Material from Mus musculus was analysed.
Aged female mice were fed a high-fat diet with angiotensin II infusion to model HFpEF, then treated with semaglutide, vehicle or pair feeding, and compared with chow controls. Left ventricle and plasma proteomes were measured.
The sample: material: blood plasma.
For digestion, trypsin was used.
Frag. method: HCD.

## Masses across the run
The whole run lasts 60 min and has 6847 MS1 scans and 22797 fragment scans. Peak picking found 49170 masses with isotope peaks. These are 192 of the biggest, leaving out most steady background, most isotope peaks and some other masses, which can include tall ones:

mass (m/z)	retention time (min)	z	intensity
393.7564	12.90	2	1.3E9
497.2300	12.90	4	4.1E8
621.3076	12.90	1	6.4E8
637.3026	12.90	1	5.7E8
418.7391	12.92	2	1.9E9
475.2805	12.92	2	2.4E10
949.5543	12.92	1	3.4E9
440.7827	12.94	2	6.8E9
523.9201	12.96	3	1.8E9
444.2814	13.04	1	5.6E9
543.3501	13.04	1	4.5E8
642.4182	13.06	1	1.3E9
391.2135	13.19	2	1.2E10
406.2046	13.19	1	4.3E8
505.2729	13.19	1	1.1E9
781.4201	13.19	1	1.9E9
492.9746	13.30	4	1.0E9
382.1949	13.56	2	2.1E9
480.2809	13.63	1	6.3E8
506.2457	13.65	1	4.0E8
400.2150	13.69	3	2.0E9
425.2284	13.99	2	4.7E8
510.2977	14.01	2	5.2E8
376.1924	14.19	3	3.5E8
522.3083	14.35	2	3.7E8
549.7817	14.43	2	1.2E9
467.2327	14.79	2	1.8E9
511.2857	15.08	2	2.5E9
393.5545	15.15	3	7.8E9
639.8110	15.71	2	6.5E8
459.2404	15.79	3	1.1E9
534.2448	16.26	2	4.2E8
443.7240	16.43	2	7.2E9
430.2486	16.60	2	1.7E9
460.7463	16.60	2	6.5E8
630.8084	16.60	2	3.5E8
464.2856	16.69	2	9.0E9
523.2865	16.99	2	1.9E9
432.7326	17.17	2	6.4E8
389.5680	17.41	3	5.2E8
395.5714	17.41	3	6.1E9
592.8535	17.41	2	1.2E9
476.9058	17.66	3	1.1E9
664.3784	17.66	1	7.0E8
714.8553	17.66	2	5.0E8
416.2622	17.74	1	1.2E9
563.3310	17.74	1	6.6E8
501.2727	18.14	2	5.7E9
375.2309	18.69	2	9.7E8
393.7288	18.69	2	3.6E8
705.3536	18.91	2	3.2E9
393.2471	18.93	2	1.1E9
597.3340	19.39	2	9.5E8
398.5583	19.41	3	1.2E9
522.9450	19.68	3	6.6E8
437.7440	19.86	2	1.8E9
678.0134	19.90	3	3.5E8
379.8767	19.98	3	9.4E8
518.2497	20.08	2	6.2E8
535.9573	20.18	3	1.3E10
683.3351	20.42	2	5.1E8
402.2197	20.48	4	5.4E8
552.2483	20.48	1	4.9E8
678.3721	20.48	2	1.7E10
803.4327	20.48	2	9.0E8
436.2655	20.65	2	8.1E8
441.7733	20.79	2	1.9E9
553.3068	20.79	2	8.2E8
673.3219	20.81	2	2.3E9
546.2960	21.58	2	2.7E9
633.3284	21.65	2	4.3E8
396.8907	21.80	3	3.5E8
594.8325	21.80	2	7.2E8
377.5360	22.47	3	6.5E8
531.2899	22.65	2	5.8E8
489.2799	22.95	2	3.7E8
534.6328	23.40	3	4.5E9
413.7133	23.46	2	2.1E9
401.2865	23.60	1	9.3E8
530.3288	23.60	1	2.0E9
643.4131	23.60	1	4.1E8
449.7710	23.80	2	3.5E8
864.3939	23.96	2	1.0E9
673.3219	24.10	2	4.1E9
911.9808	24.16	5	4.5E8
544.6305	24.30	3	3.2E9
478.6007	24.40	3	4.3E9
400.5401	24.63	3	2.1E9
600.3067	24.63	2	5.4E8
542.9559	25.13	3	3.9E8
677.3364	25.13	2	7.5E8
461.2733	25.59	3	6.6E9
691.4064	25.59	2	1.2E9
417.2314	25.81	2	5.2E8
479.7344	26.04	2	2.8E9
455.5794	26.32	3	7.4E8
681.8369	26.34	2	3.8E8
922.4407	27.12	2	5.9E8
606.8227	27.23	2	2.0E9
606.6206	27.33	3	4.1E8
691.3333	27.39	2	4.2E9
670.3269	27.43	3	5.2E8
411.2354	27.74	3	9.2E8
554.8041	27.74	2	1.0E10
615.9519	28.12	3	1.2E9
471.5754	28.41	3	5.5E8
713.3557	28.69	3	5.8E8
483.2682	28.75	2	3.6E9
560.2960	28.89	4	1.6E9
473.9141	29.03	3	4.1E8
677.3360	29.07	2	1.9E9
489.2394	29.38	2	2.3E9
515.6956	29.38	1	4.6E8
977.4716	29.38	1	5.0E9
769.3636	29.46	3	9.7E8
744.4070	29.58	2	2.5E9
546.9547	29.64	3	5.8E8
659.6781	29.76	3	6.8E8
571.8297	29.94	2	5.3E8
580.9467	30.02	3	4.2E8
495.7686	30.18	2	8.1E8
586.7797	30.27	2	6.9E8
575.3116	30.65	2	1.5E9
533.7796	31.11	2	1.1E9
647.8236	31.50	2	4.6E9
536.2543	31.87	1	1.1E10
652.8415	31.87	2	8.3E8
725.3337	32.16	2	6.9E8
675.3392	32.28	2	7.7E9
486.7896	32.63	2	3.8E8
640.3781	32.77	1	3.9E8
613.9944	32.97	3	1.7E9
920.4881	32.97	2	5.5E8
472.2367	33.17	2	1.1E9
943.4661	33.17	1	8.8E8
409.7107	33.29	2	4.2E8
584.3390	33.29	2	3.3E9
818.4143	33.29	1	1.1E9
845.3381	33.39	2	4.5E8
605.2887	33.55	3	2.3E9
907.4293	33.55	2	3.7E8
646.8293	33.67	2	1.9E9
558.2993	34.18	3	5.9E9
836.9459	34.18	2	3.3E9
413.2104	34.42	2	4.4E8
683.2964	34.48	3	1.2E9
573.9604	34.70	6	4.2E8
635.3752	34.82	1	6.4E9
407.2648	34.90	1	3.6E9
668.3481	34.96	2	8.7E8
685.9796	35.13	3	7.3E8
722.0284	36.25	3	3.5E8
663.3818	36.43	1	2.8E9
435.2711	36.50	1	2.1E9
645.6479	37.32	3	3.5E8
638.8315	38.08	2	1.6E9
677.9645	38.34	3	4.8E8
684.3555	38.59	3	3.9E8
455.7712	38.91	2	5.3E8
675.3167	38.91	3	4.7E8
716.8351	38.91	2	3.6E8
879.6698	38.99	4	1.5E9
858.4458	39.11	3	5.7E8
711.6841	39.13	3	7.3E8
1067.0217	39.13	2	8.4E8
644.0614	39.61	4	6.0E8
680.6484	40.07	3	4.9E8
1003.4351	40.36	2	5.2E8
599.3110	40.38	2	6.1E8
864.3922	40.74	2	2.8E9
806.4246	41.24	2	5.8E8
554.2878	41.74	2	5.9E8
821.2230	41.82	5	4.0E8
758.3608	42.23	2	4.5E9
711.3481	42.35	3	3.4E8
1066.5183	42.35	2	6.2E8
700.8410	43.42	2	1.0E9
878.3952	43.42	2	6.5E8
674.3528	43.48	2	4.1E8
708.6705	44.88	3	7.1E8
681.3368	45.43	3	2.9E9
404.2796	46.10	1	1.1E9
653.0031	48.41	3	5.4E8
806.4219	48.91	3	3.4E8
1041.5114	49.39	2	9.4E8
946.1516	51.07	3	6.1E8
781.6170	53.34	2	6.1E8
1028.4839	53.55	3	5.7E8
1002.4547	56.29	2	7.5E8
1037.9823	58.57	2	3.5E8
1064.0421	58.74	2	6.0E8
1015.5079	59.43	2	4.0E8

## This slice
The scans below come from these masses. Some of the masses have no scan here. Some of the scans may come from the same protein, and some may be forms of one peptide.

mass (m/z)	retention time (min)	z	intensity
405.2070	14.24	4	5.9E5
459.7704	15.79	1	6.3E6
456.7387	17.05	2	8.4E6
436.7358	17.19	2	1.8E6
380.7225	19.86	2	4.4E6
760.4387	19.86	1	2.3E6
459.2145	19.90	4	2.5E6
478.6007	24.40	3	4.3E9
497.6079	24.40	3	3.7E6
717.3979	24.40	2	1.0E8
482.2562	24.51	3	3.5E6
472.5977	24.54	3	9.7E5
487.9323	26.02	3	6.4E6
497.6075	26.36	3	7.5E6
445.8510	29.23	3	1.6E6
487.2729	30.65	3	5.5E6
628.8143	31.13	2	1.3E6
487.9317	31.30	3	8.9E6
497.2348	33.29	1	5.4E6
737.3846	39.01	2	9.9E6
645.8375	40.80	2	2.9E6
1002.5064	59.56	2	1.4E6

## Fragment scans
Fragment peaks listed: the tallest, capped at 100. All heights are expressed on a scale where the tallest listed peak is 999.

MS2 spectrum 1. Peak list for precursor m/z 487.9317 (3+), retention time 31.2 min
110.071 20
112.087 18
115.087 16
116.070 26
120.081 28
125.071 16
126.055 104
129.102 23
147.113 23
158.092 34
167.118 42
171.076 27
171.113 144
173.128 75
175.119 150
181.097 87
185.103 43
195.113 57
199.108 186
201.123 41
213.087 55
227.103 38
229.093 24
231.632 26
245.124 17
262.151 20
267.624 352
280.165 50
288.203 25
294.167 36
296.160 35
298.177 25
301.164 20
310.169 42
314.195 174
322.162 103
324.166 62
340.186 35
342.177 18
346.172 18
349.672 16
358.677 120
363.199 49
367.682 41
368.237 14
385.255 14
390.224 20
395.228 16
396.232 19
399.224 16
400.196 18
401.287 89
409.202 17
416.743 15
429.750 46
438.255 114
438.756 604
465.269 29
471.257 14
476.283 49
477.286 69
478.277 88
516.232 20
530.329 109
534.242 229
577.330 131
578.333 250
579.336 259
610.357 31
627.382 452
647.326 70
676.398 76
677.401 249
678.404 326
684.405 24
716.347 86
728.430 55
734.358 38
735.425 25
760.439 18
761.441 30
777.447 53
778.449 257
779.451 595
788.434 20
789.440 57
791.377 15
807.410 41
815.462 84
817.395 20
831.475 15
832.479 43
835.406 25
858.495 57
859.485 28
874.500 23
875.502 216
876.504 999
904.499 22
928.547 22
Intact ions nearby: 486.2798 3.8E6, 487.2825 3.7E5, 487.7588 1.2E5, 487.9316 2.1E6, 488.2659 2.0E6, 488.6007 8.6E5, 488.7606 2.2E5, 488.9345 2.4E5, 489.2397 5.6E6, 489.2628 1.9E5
Rank 1: [Formyl]-RHPDLSTPELLR - favoured
What each peak is: 110.071 [imm(H)]; 112.087 [imm(R-17)]; 158.092 [y1-17]; 175.119 [y1]; 185.103 [b1]; 267.624 [b4^2+]; 288.203 [y2]; 294.167 [a2]; 314.195 [y5^2+]; 322.162 [b2]; 324.166 [b5^2+]; 340.186 [int PEL]; 358.677 [b6-18^2+]; 367.682 [b6^2+]; 399.224 [int LSTP]; 401.287 [y3]; 409.202 [b7-18^2+]; 516.232 [b4-18]; 530.329 [y4]; 534.242 [b4]; 610.357 [y5-17]; 627.382 [y5]; 647.326 [b5]; 716.347 [b6-18]; 728.430 [y6]; 734.358 [b6]; 807.410 [a7]; 815.462 [y7]; 817.395 [b7-18]; 835.406 [b7]; 928.547 [y8]

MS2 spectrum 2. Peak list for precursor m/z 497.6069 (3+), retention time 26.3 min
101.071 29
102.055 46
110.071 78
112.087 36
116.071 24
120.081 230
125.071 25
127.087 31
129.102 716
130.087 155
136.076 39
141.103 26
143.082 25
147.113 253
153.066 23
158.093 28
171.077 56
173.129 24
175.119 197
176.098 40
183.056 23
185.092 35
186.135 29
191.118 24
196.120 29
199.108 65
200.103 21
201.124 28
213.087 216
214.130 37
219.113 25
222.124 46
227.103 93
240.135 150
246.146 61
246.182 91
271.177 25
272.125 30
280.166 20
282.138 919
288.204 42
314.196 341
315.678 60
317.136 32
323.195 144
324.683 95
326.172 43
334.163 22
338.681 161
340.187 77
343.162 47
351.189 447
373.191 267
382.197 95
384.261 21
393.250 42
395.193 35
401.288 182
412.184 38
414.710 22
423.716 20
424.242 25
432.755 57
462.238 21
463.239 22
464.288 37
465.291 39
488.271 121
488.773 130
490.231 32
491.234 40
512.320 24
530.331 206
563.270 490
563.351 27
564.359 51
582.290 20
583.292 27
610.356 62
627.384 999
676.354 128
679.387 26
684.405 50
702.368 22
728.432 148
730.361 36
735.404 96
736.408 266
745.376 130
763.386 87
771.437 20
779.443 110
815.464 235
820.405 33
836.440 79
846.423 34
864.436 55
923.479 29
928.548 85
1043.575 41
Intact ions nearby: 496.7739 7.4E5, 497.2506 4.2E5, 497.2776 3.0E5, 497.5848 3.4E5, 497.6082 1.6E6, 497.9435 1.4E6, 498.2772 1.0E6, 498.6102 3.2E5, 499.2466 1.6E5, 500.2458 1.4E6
Rank 1: [Carbamidomethyl]-RHPDLSTPELLR - probable
What each peak is: 102.055 [imm(E)]; 110.071 [imm(H)]; 112.087 [imm(R-17)]; 158.093 [y1-17]; 173.129 [int LS-28]; 175.119 [y1]; 176.098 [b2^2+]; 185.092 [int PD-28]; 186.135 [a1]; 199.108 [int TP]; 201.124 [int LS]; 213.087 [int PD]; 214.130 [b1]; 227.103 [int PE]; 271.177 [y2-17]; 282.138 [b4^2+]; 288.204 [y2]; 314.196 [y5^2+]; 323.195 [a2]; 326.172 [int PDL]; 334.163 [b2-17]; 338.681 [b5^2+]; 340.187 [int PEL]; 351.189 [b2]; 373.191 [b6-18^2+]; 382.197 [b6^2+]; 384.261 [y3-17]; 401.288 [y3]; 423.716 [b7-18^2+]; 512.320 [y4-18]; 530.331 [y4]; 563.270 [b4]; 610.356 [y5-17]; 627.384 [y5]; 676.354 [b5]; 728.432 [y6]; 745.376 [b6-18]; 763.386 [b6]; 815.464 [y7]; 836.440 [a7]; 846.423 [b7-18]; 864.436 [b7]; 928.548 [y8]; 1043.575 [y9]

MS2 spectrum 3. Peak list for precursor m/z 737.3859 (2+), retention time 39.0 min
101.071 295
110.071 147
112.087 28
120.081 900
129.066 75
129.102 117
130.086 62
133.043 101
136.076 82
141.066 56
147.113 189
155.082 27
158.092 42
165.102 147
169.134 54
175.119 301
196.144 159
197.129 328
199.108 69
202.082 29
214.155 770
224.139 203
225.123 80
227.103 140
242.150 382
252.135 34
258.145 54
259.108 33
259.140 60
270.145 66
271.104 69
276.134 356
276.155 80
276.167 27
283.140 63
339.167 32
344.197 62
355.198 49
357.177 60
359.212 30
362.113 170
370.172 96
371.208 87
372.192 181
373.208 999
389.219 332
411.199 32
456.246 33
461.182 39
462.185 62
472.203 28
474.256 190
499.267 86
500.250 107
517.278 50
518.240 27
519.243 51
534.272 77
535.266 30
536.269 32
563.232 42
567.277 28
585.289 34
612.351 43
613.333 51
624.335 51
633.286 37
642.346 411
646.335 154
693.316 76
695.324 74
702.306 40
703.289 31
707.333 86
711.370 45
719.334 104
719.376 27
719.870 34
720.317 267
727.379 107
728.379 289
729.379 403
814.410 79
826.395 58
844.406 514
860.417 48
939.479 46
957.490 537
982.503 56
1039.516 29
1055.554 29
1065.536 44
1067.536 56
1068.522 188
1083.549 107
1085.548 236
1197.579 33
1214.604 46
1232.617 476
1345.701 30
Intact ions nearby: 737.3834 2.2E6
Rank 1: QLFQLDSPATPEK - secure
What each peak is: 101.071 [a1]; 120.081 [imm(F)]; 129.102 [y1-18]; 130.086 [y1-17]; 147.113 [y1]; 199.108 [int TP]; 214.155 [a2]; 224.139 [b2-18]; 225.123 [b2-17]; 227.103 [int PE]; 242.150 [b2]; 252.135 [int PAT-18]; 258.145 [y2-18]; 270.145 [int PAT]; 276.134 [int FQ]; 276.155 [y2]; 355.198 [y3-18]; 357.177 [int QLD]; 371.208 [b3-18]; 372.192 [b3-17]; 373.208 [y3]; 389.219 [b3]; 456.246 [y4-18]; 474.256 [y4]; 499.267 [b4-18]; 500.250 [b4-17]; 517.278 [b4]; 534.272 [y10-18^2+]; 612.351 [b5-18]; 613.333 [b5-17]; 624.335 [y6-18]; 642.346 [y6]; 711.370 [y7-18]; 727.379 [b6-18]; 728.379 [parent-18^2+]; 729.379 [y7]; 814.410 [b7-18]; 826.395 [y8-18]; 844.406 [y8]; 939.479 [y9-18]; 957.490 [y9]; 982.503 [b9-18]; 1067.536 [y10-18]; 1068.522 [y10-17]; 1083.549 [b10-18]; 1085.548 [y10]; 1214.604 [y11-18]; 1232.617 [y11]; 1345.701 [y12]

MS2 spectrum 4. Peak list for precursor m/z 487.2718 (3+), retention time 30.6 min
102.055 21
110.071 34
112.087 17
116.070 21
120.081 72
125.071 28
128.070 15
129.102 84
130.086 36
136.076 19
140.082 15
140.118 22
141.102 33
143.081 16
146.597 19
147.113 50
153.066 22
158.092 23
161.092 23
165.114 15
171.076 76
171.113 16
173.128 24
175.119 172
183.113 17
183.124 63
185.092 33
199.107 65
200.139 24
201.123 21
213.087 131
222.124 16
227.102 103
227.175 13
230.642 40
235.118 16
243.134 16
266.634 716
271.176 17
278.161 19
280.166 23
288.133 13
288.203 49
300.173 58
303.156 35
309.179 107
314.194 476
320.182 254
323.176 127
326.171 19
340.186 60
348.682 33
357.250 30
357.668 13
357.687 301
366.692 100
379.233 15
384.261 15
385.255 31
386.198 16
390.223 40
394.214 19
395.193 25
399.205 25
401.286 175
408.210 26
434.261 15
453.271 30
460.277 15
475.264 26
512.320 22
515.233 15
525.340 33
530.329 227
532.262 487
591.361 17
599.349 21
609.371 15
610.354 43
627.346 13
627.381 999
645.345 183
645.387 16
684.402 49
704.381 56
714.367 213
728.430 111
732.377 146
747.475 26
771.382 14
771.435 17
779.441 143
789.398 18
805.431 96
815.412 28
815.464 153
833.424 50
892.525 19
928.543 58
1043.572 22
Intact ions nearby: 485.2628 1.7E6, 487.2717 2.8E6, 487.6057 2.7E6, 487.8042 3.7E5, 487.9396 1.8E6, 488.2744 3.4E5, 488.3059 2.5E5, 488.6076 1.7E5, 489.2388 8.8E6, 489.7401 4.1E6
Relative to scan 2, the neutral mass is about 31.01 Da lighter. Recurring here: scan 2's y3, y4, y5, y5^2+, y6, y7, y8 and y9. Moved by the same mass, divided by the ion's charge: that scan's b1 to 183.124, b2 to 320.182, b4 to 532.262, b4^2+ to 266.634, b5 to 645.345.
Rank 1: [Delta:H(2)C(2)]-RHPDLSTPELLR - probable
What each peak is: 102.055 [imm(E)]; 110.071 [imm(H)]; 112.087 [imm(R-17)]; 158.092 [y1-17]; 171.113 [int TP-28]; 173.128 [int LS-28]; 175.119 [y1]; 183.113 [int LS-18]; 183.124 [b1]; 185.092 [int PD-28]; 199.107 [int TP]; 201.123 [int LS]; 213.087 [int PD]; 227.102 [int PE]; 227.175 [int LL]; 235.118 [int HP]; 243.134 [int EL]; 266.634 [b4^2+]; 271.176 [y2-17]; 288.203 [y2]; 303.156 [b2-17]; 314.194 [y5^2+]; 320.182 [b2]; 323.176 [b5^2+]; 326.171 [int PDL]; 340.186 [int PEL]; 357.687 [b6-18^2+]; 366.692 [b6^2+]; 384.261 [y3-17]; 401.286 [y3]; 408.210 [b7-18^2+]; 453.271 [int PELL]; 512.320 [y4-18]; 515.233 [b4-17]; 530.329 [y4]; 532.262 [b4]; 609.371 [y5-18]; 610.354 [y5-17]; 627.381 [y5]; 645.345 [b5]; 704.381 [a6]; 714.367 [b6-18]; 728.430 [y6]; 732.377 [b6]; 805.431 [a7]; 815.412 [b7-18]; 815.464 [y7]; 833.424 [b7]; 928.543 [y8]; 1043.572 [y9]

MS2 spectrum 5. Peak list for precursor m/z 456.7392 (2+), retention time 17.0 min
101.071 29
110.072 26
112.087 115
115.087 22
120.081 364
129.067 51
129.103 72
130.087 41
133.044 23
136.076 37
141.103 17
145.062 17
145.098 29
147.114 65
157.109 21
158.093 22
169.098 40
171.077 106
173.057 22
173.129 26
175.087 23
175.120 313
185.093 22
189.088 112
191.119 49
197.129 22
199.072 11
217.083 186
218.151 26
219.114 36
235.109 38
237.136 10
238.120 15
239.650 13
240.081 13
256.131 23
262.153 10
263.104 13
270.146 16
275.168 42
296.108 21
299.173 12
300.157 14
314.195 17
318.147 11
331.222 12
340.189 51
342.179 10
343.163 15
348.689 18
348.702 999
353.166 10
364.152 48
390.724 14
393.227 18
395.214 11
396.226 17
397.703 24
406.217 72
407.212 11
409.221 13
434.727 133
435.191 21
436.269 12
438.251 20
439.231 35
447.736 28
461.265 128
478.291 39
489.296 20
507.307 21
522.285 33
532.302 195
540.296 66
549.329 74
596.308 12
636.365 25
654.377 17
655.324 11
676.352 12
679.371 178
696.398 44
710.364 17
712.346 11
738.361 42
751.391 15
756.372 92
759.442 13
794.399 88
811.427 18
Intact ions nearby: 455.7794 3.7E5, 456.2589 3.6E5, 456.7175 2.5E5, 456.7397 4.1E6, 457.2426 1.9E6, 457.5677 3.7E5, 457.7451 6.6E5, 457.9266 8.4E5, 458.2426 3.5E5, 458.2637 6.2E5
Rank 1: TDFAFRR - secure
What each peak is: 112.087 [imm(R-17)]; 120.081 [imm(F)]; 157.109 [y1-18]; 158.093 [y1-17]; 175.120 [y1]; 189.088 [a2]; 191.119 [int FA-28]; 199.072 [b2-18]; 217.083 [b2]; 219.114 [int FA]; 235.109 [int DF-28]; 263.104 [int DF]; 275.168 [y4^2+]; 314.195 [y2-17]; 331.222 [y2]; 340.189 [y5-17^2+]; 348.702 [y5^2+]; 364.152 [b3]; 397.703 [y6-17^2+]; 406.217 [y6^2+]; 435.191 [b4]; 447.736 [parent-18^2+]; 461.265 [y3-17]; 478.291 [y3]; 522.285 [int FAFR]; 532.302 [y4-17]; 549.329 [y4]; 679.371 [y5-17]; 696.398 [y5]; 710.364 [a6]; 738.361 [b6]; 794.399 [y6-17]; 811.427 [y6]

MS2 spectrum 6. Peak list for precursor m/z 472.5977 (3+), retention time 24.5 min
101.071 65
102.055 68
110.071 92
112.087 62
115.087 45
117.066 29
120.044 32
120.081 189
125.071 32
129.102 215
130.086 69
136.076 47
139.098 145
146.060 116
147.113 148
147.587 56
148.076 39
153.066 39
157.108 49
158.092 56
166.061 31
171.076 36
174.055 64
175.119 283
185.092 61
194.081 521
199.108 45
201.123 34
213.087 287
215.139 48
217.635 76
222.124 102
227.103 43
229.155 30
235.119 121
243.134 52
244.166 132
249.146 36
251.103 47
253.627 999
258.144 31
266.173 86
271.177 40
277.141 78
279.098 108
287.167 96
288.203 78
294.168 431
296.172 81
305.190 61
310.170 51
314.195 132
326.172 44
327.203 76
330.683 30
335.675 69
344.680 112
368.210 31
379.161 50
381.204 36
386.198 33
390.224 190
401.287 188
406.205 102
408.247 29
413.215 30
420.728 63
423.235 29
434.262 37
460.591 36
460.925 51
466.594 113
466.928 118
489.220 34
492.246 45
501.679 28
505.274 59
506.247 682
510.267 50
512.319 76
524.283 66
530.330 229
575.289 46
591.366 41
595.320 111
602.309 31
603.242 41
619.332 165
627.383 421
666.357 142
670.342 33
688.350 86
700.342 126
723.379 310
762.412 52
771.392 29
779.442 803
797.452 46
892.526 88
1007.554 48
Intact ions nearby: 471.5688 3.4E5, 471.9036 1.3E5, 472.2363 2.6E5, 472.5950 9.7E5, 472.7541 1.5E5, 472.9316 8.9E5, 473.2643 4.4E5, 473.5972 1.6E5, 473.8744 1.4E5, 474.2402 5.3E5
Compared with scan 2, this peptide measures about 75.03 Da lighter. The peaks in common include scan 2's y1, y2, y3, y4, y5 and y5^2+. Shifted by that mass, divided by the ion's charge: scan 2's b6 to 688.350, b6^2+ to 344.680.
Rank 1: RHPDLS[Dehydrated]TPELLR - probable
What each peak is: 102.055 [imm(E)]; 110.071 [imm(H)]; 112.087 [imm(R-17)]; 147.587 [b2^2+]; 153.066 [int S[Dehydrated]T-18]; 157.108 [y1-18]; 158.092 [y1-17]; 171.076 [int S[Dehydrated]T]; 175.119 [y1]; 185.092 [int PD-28]; 199.108 [int TP]; 213.087 [int PD]; 215.139 [int EL-28]; 227.103 [int PE]; 235.119 [int HP]; 243.134 [int EL]; 253.627 [b4^2+]; 266.173 [a2]; 271.177 [y2-17]; 277.141 [b2-17]; 288.203 [y2]; 294.168 [b2]; 305.190 [y5-18^2+]; 310.170 [b5^2+]; 314.195 [y5^2+]; 326.172 [int PDL]; 335.675 [b6-18^2+]; 344.680 [b6^2+]; 386.198 [b7-18^2+]; 390.224 [y7-18^2+]; 401.287 [y3]; 466.594 [parent-18^3+]; 466.928 [parent-18^3+ 13C]; 489.220 [b4-17]; 506.247 [b4]; 512.319 [y4-18]; 530.330 [y4]; 602.309 [b5-17]; 619.332 [b5]; 627.383 [y5]; 670.342 [b6-18]; 688.350 [b6]; 771.392 [b7-18]; 779.442 [y7-18]; 797.452 [y7]; 892.526 [y8-18]; 1007.554 [y9-18]

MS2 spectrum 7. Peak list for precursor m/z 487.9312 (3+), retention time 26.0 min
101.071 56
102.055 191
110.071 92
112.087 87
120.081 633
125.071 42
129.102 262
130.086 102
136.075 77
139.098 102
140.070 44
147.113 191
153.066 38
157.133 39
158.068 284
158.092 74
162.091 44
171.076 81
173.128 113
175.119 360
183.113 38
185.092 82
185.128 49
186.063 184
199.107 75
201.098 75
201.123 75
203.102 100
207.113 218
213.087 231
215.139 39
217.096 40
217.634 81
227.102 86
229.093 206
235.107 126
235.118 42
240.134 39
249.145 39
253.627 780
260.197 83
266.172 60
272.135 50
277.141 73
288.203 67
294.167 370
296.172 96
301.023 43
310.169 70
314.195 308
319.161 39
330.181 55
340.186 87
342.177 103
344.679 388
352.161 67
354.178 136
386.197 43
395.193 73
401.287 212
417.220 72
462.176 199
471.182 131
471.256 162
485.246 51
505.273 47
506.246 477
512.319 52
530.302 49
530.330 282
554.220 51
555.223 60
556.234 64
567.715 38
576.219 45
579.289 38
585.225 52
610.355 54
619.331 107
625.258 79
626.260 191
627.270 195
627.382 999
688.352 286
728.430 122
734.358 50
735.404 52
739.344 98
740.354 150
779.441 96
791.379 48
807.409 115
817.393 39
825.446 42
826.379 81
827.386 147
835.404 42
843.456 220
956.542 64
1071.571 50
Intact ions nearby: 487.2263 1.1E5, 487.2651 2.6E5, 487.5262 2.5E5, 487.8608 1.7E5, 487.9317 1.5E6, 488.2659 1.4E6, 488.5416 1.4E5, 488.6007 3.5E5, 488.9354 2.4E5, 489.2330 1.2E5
Compared with scan 2, this peptide measures about 29.03 Da lighter. The peaks in common include that scan's y1, y2, y3, y4, y5, y5^2+ and y6. Moved by the same mass: that scan's b6 to 734.358, b7 to 835.404.
Rank 1: RHPDLS[Formyl]TPELLR - probable
What each peak is: 102.055 [imm(E)]; 110.071 [imm(H)]; 112.087 [imm(R-17)]; 158.092 [y1-17]; 175.119 [y1]; 253.627 [b4^2+]; 266.172 [a2]; 277.141 [b2-17]; 288.203 [y2]; 294.167 [b2]; 310.169 [b5^2+]; 314.195 [y5^2+]; 340.186 [int PEL]; 401.287 [y3]; 506.246 [b4]; 512.319 [y4-18]; 530.330 [y4]; 610.355 [y5-17]; 619.331 [b5]; 627.382 [y5]; 728.430 [y6]; 734.358 [b6]; 807.409 [a7]; 817.393 [b7-18]; 825.446 [y7-18]; 835.404 [b7]; 843.456 [y7]; 956.542 [y8]; 1071.571 [y9]

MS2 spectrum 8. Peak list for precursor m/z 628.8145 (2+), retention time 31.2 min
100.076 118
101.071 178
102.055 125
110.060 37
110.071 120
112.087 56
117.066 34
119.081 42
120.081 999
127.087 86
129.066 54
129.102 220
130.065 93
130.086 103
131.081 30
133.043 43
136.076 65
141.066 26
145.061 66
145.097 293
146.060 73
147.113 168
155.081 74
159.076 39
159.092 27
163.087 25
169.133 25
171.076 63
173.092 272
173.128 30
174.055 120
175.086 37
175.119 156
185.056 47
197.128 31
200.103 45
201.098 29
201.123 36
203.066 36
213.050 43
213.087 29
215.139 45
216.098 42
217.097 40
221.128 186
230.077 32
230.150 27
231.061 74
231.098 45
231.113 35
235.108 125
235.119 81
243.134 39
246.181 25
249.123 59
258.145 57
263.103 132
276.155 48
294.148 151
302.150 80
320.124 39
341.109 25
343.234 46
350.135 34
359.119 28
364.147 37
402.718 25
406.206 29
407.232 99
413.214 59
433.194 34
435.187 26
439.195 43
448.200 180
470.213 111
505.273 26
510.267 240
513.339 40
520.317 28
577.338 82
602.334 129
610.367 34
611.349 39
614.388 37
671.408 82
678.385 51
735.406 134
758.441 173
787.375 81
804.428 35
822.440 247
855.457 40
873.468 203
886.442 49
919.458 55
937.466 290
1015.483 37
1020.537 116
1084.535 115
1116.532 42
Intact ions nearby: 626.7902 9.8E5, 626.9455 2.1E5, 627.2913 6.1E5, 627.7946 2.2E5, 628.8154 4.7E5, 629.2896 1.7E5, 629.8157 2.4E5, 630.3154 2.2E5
Rank 1: ATFDSGTGLLM[Oxidation]K - secure
What each peak is: 120.081 [imm(F)]; 129.102 [y1-18]; 130.086 [y1-17]; 145.097 [a2]; 147.113 [y1]; 155.081 [b2-18]; 173.092 [b2]; 216.098 [int GTG]; 230.150 [y2-64]; 294.148 [y2]; 302.150 [b3-18]; 343.234 [y3-64]; 350.135 [int FDS]; 364.147 [int TFD]; 402.718 [y8-18^2+]; 407.232 [y3]; 435.187 [b4]; 513.339 [y5-64]; 520.317 [y4]; 577.338 [y5]; 614.388 [y6-64]; 671.408 [y7-64]; 678.385 [y6]; 735.406 [y7]; 758.441 [y8-64]; 804.428 [y8-18]; 822.440 [y8]; 873.468 [y9-64]; 919.458 [y9-18]; 937.466 [y9]; 1020.537 [y10-64]; 1084.535 [y10]

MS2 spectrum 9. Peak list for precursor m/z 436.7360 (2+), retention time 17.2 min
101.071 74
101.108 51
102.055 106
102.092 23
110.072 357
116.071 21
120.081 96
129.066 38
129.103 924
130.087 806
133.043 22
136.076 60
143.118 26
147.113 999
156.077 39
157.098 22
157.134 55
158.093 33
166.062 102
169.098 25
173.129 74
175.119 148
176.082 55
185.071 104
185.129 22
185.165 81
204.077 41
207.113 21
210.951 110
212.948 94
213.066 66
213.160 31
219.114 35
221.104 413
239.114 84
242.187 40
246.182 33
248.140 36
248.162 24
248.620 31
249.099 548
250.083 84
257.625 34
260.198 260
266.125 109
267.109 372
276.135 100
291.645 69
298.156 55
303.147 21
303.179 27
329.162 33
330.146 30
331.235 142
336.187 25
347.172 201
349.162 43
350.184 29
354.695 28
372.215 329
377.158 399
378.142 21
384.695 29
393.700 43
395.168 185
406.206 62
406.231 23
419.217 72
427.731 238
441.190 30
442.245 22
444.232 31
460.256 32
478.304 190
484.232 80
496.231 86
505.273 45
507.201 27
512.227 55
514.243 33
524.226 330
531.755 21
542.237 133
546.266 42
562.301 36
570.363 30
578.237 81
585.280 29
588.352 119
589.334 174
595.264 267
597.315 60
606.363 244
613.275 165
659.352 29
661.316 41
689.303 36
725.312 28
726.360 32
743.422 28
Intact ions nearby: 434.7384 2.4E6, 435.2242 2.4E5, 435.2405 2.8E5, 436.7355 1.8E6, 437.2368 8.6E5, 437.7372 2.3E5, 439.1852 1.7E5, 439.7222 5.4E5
Rank 1: EHQFALK - secure
What each peak is: 101.071 [imm(Q)]; 101.108 [imm(K)]; 102.055 [a1]; 110.072 [imm(H)]; 120.081 [imm(F)]; 129.103 [y1-18]; 130.087 [y1-17]; 147.113 [y1]; 157.134 [int AL-28]; 185.129 [int AL]; 219.114 [int FA]; 239.114 [a2]; 242.187 [y2-18]; 248.140 [int QF-28]; 249.099 [b2-18]; 260.198 [y2]; 266.125 [int HQ]; 267.109 [b2]; 276.135 [int QF]; 331.235 [y3]; 347.172 [int QFA]; 372.215 [y6^2+]; 377.158 [b3-18]; 378.142 [b3-17]; 395.168 [b3]; 427.731 [parent-18^2+]; 460.256 [int QFAL]; 478.304 [y4]; 484.232 [int HQFA]; 514.243 [a4]; 524.226 [b4-18]; 542.237 [b4]; 585.280 [a5]; 589.334 [y5-17]; 595.264 [b5-18]; 606.363 [y5]; 613.275 [b5]; 726.360 [b6]; 743.422 [y6]

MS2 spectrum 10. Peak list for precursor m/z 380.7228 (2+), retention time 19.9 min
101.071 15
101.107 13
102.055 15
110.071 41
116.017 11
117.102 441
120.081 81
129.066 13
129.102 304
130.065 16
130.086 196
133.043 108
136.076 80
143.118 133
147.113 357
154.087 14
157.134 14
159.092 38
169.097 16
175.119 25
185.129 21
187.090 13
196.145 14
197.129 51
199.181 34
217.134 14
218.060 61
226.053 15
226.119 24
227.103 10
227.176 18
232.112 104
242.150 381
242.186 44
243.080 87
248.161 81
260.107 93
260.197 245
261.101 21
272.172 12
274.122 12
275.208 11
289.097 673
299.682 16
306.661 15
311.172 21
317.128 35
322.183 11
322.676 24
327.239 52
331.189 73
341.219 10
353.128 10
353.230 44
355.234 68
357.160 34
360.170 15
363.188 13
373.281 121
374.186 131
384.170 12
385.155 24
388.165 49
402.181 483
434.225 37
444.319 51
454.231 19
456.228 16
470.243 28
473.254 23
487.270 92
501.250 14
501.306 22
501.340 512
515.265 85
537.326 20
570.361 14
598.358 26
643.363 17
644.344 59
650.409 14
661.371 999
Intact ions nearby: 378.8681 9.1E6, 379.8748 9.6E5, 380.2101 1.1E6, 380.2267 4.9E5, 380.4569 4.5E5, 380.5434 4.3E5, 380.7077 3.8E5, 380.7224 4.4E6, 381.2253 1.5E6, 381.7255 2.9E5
Rank 1: VC[Carbamidomethyl]GALIK - secure
What each peak is: 101.071 [int GA-28]; 101.107 [imm(K)]; 129.066 [int GA]; 129.102 [y1-18]; 130.086 [y1-17]; 133.043 [imm(C(cam))]; 147.113 [y1]; 157.134 [int AL-28]; 185.129 [int AL]; 199.181 [int LI-28]; 218.060 [int C[Carbamidomethyl]G]; 227.176 [int LI]; 232.112 [a2]; 242.150 [int GAL]; 242.186 [y2-18]; 260.107 [b2]; 260.197 [y2]; 289.097 [int C[Carbamidomethyl]GA]; 317.128 [b3]; 322.676 [y6-17^2+]; 331.189 [y6^2+]; 355.234 [int GALI]; 360.170 [a4]; 373.281 [y3]; 388.165 [b4]; 402.181 [int C[Carbamidomethyl]GAL]; 444.319 [y4]; 473.254 [a5]; 501.250 [b5]; 501.340 [y5]; 644.344 [y6-17]; 661.371 [y6]

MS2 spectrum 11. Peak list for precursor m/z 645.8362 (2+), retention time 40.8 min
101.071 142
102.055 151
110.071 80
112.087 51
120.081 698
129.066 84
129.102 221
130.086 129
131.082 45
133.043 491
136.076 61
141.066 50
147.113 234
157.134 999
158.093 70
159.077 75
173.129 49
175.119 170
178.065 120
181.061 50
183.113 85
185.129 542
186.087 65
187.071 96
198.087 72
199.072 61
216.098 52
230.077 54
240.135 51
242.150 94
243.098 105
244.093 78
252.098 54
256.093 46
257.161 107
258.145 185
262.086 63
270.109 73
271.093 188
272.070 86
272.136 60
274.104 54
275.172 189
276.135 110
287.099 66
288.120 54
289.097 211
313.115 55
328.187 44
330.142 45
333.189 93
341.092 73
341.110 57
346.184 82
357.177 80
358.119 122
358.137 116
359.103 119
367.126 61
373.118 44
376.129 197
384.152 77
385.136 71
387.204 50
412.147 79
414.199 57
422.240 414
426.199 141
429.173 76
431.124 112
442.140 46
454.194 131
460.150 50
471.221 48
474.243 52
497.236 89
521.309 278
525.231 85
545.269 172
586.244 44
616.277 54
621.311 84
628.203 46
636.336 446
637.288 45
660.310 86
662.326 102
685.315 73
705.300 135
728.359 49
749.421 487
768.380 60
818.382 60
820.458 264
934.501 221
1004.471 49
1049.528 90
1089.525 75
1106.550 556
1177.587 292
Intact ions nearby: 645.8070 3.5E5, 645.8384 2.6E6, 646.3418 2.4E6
Rank 1: LAGDNALDVFQK - secure
What each peak is: 101.071 [imm(Q)]; 120.081 [imm(F)]; 129.066 [int AG]; 129.102 [y1-18]; 130.086 [y1-17]; 147.113 [y1]; 157.134 [a2]; 158.093 [int NA-28]; 185.129 [b2]; 186.087 [int NA]; 230.077 [int DN]; 242.150 [b3]; 244.093 [int AGD]; 257.161 [y2-18]; 258.145 [y2-17]; 275.172 [y2]; 276.135 [int FQ]; 287.099 [int GDN]; 328.187 [int LDV]; 357.177 [b4]; 358.137 [int AGDN]; 414.199 [int DNAL]; 422.240 [y3]; 454.194 [b5-17]; 471.221 [b5]; 521.309 [y4]; 525.231 [b6-17]; 545.269 [y10-17^2+]; 636.336 [y5]; 749.421 [y6]; 820.458 [y7]; 934.501 [y8]; 1049.528 [y9]; 1089.525 [y10-17]; 1106.550 [y10]; 1177.587 [y11]

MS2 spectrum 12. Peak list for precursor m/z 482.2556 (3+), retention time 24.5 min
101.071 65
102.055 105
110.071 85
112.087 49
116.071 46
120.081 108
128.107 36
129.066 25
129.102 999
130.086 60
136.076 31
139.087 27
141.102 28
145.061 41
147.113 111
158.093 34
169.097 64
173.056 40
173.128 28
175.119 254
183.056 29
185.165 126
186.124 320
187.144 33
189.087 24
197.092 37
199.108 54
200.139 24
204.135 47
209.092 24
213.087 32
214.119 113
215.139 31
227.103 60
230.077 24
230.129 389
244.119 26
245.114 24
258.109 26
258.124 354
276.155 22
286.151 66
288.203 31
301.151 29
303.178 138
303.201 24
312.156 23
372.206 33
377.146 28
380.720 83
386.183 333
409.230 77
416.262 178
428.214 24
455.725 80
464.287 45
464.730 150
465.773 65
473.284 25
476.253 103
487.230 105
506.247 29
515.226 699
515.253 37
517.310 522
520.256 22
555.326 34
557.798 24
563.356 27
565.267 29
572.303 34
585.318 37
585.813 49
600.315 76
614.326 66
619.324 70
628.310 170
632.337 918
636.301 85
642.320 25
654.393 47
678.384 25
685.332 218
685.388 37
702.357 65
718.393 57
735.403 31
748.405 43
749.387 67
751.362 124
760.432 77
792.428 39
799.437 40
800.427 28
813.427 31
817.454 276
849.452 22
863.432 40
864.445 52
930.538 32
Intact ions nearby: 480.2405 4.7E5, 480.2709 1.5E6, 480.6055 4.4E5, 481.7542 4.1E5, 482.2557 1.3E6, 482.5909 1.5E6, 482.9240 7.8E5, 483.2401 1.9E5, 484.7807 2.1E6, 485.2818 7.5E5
Rank 1: QFQE[Dehydrated]LGKDTLQR - probable
What each peak is: 101.071 [a1]; 112.087 [imm(R-17)]; 120.081 [imm(F)]; 158.093 [y1-17]; 175.119 [y1]; 186.124 [int GK]; 187.144 [int TL-28]; 215.139 [int TL]; 258.124 [b2-18]; 286.151 [y2-17]; 301.151 [int GKD]; 303.178 [y2]; 372.206 [y6-17^2+]; 380.720 [y6^2+]; 386.183 [b3-18]; 409.230 [y7^2+]; 416.262 [y3]; 455.725 [b8-18^2+]; 464.730 [b8^2+]; 465.773 [y8^2+]; 476.253 [parent-18^3+]; 487.230 [a4]; 506.247 [b9-18^2+]; 515.226 [b4]; 515.253 [b9^2+]; 517.310 [y4]; 585.318 [y10^2+]; 600.315 [a5]; 614.326 [y5-18]; 628.310 [b5]; 632.337 [y5]; 685.332 [b6]; 760.432 [y6]; 799.437 [y7-18]; 800.427 [y7-17]; 813.427 [b7]; 817.454 [y7]; 930.538 [y8]

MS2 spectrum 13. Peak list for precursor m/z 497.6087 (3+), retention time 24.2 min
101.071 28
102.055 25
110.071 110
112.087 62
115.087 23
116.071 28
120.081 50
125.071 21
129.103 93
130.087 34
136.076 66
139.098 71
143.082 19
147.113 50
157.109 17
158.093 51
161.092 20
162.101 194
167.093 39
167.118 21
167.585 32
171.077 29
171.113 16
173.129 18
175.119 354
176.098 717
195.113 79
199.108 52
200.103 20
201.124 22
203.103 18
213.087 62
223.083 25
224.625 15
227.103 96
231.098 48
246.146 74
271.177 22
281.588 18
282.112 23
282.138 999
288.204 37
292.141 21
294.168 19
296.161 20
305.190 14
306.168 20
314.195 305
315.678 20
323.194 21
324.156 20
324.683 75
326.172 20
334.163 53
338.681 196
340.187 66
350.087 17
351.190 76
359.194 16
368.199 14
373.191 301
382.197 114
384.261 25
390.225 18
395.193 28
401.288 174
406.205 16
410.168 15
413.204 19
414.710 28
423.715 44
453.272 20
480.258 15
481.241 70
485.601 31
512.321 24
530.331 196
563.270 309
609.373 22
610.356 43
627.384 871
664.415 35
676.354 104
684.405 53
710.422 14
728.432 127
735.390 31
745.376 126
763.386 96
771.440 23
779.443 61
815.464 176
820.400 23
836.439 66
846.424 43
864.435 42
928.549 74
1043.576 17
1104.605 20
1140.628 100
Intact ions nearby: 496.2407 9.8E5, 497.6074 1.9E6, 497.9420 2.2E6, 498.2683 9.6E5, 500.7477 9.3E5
Rank 1: [Carbamidomethyl]-RHPDLSTPELLR - uncertain / RH[Carbamidomethyl]PDLSTPELLR - outside chance
What each peak is for the leading candidate: 102.055 [imm(E)]; 110.071 [imm(H)]; 112.087 [imm(R-17)]; 157.109 [y1-18]; 158.093 [y1-17]; 167.093 [b2-18^2+]; 167.585 [b2-17^2+]; 171.113 [int TP-28]; 173.129 [int LS-28]; 175.119 [y1]; 176.098 [b2^2+]; 199.108 [int TP]; 201.124 [int LS]; 213.087 [int PD]; 224.625 [b3^2+]; 227.103 [int PE]; 271.177 [y2-17]; 282.138 [b4^2+]; 288.204 [y2]; 305.190 [y5-18^2+]; 314.195 [y5^2+]; 323.194 [a2]; 326.172 [int PDL]; 334.163 [b2-17]; 338.681 [b5^2+]; 340.187 [int PEL]; 351.190 [b2]; 373.191 [b6-18^2+]; 382.197 [b6^2+]; 384.261 [y3-17]; 401.288 [y3]; 413.204 [int PDLS]; 423.715 [b7-18^2+]; 453.272 [int PELL]; 512.321 [y4-18]; 530.331 [y4]; 563.270 [b4]; 609.373 [y5-18]; 610.356 [y5-17]; 627.384 [y5]; 676.354 [b5]; 710.422 [y6-18]; 728.432 [y6]; 735.390 [a6]; 745.376 [b6-18]; 763.386 [b6]; 815.464 [y7]; 836.439 [a7]; 846.424 [b7-18]; 864.435 [b7]; 928.549 [y8]; 1043.576 [y9]; 1140.628 [y10]

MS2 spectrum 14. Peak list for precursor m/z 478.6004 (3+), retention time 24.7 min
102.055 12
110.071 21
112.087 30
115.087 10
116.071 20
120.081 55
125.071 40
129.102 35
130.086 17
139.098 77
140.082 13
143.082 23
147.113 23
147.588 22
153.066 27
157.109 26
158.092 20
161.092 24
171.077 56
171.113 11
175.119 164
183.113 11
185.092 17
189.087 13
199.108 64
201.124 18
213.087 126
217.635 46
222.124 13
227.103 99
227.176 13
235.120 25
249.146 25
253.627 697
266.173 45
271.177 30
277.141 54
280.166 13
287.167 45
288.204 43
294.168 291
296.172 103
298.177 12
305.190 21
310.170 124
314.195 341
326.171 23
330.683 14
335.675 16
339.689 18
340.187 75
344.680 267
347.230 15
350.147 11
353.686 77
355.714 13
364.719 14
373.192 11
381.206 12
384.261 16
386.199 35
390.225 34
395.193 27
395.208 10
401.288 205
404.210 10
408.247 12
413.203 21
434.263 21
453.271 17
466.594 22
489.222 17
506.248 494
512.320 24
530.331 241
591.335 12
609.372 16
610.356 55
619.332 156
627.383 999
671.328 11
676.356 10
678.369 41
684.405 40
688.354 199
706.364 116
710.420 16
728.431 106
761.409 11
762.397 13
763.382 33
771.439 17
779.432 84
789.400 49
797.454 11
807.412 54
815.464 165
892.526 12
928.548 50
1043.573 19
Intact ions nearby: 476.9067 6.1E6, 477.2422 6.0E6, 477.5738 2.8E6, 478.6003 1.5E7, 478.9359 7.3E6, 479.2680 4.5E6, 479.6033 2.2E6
Compared with scan 2, the neutral mass is about 57.02 Da lighter. Shared peaks include scan 2's y3, y4, y5, y5^2+, y6, y7, y8 and y9. Moved by the same mass, divided by the ion's charge: that scan's b2 to 294.168, b2^2+ to 147.588, b4 to 506.248, b4^2+ to 253.627, b5 to 619.332.
Rank 1: RHPDLSTPELLR - secure
What each peak is: 102.055 [imm(E)]; 110.071 [imm(H)]; 112.087 [imm(R-17)]; 147.588 [b2^2+]; 157.109 [y1-18]; 158.092 [y1-17]; 161.092 [int ST-28]; 171.077 [int ST-18]; 171.113 [int TP-28]; 175.119 [y1]; 183.113 [int LS-18]; 185.092 [int PD-28]; 189.087 [int ST]; 199.108 [int TP]; 201.124 [int LS]; 213.087 [int PD]; 227.103 [int PE]; 227.176 [int LL]; 235.120 [int HP]; 253.627 [b4^2+]; 266.173 [a2]; 271.177 [y2-17]; 277.141 [b2-17]; 288.204 [y2]; 294.168 [b2]; 305.190 [y5-18^2+]; 310.170 [b5^2+]; 314.195 [y5^2+]; 326.171 [int PDL]; 340.187 [int PEL]; 344.680 [b6-18^2+]; 350.147 [int HPD]; 353.686 [b6^2+]; 355.714 [y6-18^2+]; 364.719 [y6^2+]; 384.261 [y3-17]; 395.208 [b7-18^2+]; 401.288 [y3]; 404.210 [b7^2+]; 413.203 [int PDLS]; 453.271 [int PELL]; 489.222 [b4-17]; 506.248 [b4]; 512.320 [y4-18]; 530.331 [y4]; 591.335 [a5]; 609.372 [y5-18]; 610.356 [y5-17]; 619.332 [b5]; 627.383 [y5]; 678.369 [a6]; 688.354 [b6-18]; 706.364 [b6]; 710.420 [y6-18]; 728.431 [y6]; 789.400 [b7-18]; 797.454 [y7-18]; 807.412 [b7]; 815.464 [y7]; 928.548 [y8]; 1043.573 [y9]

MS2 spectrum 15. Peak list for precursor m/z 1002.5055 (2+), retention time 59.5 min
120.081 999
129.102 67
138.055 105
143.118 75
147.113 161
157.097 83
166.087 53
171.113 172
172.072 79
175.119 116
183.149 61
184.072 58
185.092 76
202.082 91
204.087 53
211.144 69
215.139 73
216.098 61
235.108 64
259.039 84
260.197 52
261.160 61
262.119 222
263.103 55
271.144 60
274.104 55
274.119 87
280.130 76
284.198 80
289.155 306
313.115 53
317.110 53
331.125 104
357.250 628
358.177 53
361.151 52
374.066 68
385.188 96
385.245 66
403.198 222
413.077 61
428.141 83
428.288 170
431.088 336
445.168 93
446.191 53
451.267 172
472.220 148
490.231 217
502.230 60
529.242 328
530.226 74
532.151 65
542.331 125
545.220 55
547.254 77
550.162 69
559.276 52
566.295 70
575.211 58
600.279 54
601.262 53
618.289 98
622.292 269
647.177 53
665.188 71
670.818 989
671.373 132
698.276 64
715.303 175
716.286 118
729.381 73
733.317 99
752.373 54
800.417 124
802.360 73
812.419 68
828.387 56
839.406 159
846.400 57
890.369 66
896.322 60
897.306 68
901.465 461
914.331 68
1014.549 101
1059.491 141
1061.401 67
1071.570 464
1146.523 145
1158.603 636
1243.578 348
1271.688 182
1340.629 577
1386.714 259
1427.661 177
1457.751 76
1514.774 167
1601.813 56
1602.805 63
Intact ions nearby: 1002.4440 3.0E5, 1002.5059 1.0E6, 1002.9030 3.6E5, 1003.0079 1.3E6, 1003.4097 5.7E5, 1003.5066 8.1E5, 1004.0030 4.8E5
Rank 1: no reliable match

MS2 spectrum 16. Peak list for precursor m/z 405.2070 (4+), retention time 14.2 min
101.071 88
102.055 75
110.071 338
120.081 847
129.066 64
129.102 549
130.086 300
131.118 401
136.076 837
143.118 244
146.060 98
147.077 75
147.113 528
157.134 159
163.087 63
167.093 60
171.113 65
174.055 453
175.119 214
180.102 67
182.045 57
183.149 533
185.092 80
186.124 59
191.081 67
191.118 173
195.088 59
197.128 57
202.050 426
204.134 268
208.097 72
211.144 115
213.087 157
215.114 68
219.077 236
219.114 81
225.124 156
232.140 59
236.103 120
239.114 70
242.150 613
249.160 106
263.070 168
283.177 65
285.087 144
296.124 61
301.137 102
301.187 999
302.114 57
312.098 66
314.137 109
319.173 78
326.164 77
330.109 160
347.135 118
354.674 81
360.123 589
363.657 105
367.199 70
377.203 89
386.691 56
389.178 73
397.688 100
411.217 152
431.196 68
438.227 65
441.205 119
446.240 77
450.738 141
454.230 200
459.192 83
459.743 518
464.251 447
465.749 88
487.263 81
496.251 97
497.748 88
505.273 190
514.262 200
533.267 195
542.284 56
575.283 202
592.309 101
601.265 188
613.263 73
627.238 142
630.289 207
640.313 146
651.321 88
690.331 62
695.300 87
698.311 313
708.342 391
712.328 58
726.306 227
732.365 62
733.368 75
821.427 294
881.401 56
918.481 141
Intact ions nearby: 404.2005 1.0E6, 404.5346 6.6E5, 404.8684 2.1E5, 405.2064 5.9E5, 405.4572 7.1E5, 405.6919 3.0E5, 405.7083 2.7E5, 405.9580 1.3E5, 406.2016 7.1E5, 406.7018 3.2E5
Rank 1: LQPDM[Oxidation]VPLGHHTEK - secure
What each peak is: 101.071 [imm(Q)]; 102.055 [imm(E)]; 110.071 [imm(H)]; 129.102 [y1-18]; 130.086 [y1-17]; 147.113 [y1]; 180.102 [y3-18^2+]; 225.124 [b2-17]; 242.150 [b2]; 326.164 [y5^2+]; 354.674 [y6^2+]; 360.123 [int PDM[Oxidation]]; 377.203 [y3]; 411.217 [y7^2+]; 450.738 [y8-18^2+]; 454.230 [b4]; 459.192 [int PDM[Oxidation]V]; 459.743 [y8^2+]; 496.251 [y4-18]; 514.262 [y4]; 542.284 [int PLGHH]; 601.265 [b5]; 640.313 [y11^2+]; 651.321 [y5]; 690.331 [y6-18]; 708.342 [y6]; 821.427 [y7]; 918.481 [y8]

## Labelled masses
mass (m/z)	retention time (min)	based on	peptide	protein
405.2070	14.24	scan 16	LQPDM[Oxidation]VPLGHHTEK	Alox12
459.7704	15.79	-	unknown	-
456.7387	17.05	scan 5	TDFAFRR	Afm
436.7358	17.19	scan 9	EHQFALK	Man2b1
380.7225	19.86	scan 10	VC[Carbamidomethyl]GALIK	Afm
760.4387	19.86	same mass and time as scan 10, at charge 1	VC[Carbamidomethyl]GALIK	Afm
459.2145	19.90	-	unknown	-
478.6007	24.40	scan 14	RHPDLSTPELLR	Afm
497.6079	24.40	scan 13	[Carbamidomethyl]-RHPDLSTPELLR (only a guess)	Afm, if the peptide is right
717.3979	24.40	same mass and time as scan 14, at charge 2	RHPDLSTPELLR	Afm
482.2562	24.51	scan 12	QFQE[Dehydrated]LGKDTLQR	Afm
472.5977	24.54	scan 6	RHPDLS[Dehydrated]TPELLR	Afm
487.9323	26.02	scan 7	RHPDLS[Formyl]TPELLR	Afm
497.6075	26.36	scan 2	[Carbamidomethyl]-RHPDLSTPELLR	Afm
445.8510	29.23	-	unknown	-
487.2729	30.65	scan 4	[Delta:H(2)C(2)]-RHPDLSTPELLR	Afm
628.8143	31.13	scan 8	ATFDSGTGLLM[Oxidation]K	Man2b1
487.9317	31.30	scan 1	[Formyl]-RHPDLSTPELLR (uncertain)	Afm, if the peptide is right
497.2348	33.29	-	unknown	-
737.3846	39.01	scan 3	QLFQLDSPATPEK	Xdh
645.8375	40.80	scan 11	LAGDNALDVFQK	Alox12
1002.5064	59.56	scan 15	unknown	-

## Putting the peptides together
- Scans 2, 4, 5, 6, 7, 10, 12 and 14: 4 peptides of Afamin (Afm, O89020). These scans cover residues 223-229, 361-372, 418-429 and 501-507 of its 608 residues. Scans 1 and 13 may belong here too.
- Scans 8 and 9: 2 peptides of Lysosomal alpha-mannosidase (Man2b1, O09159). These scans cover residues 615-626 and 919-925 of its 1013 residues.
- Scans 11 and 16: 2 peptides of Polyunsaturated fatty acid lipoxygenase ALOX12 (Alox12, P39655). These scans cover residues 115-126 and 600-613 of its 663 residues.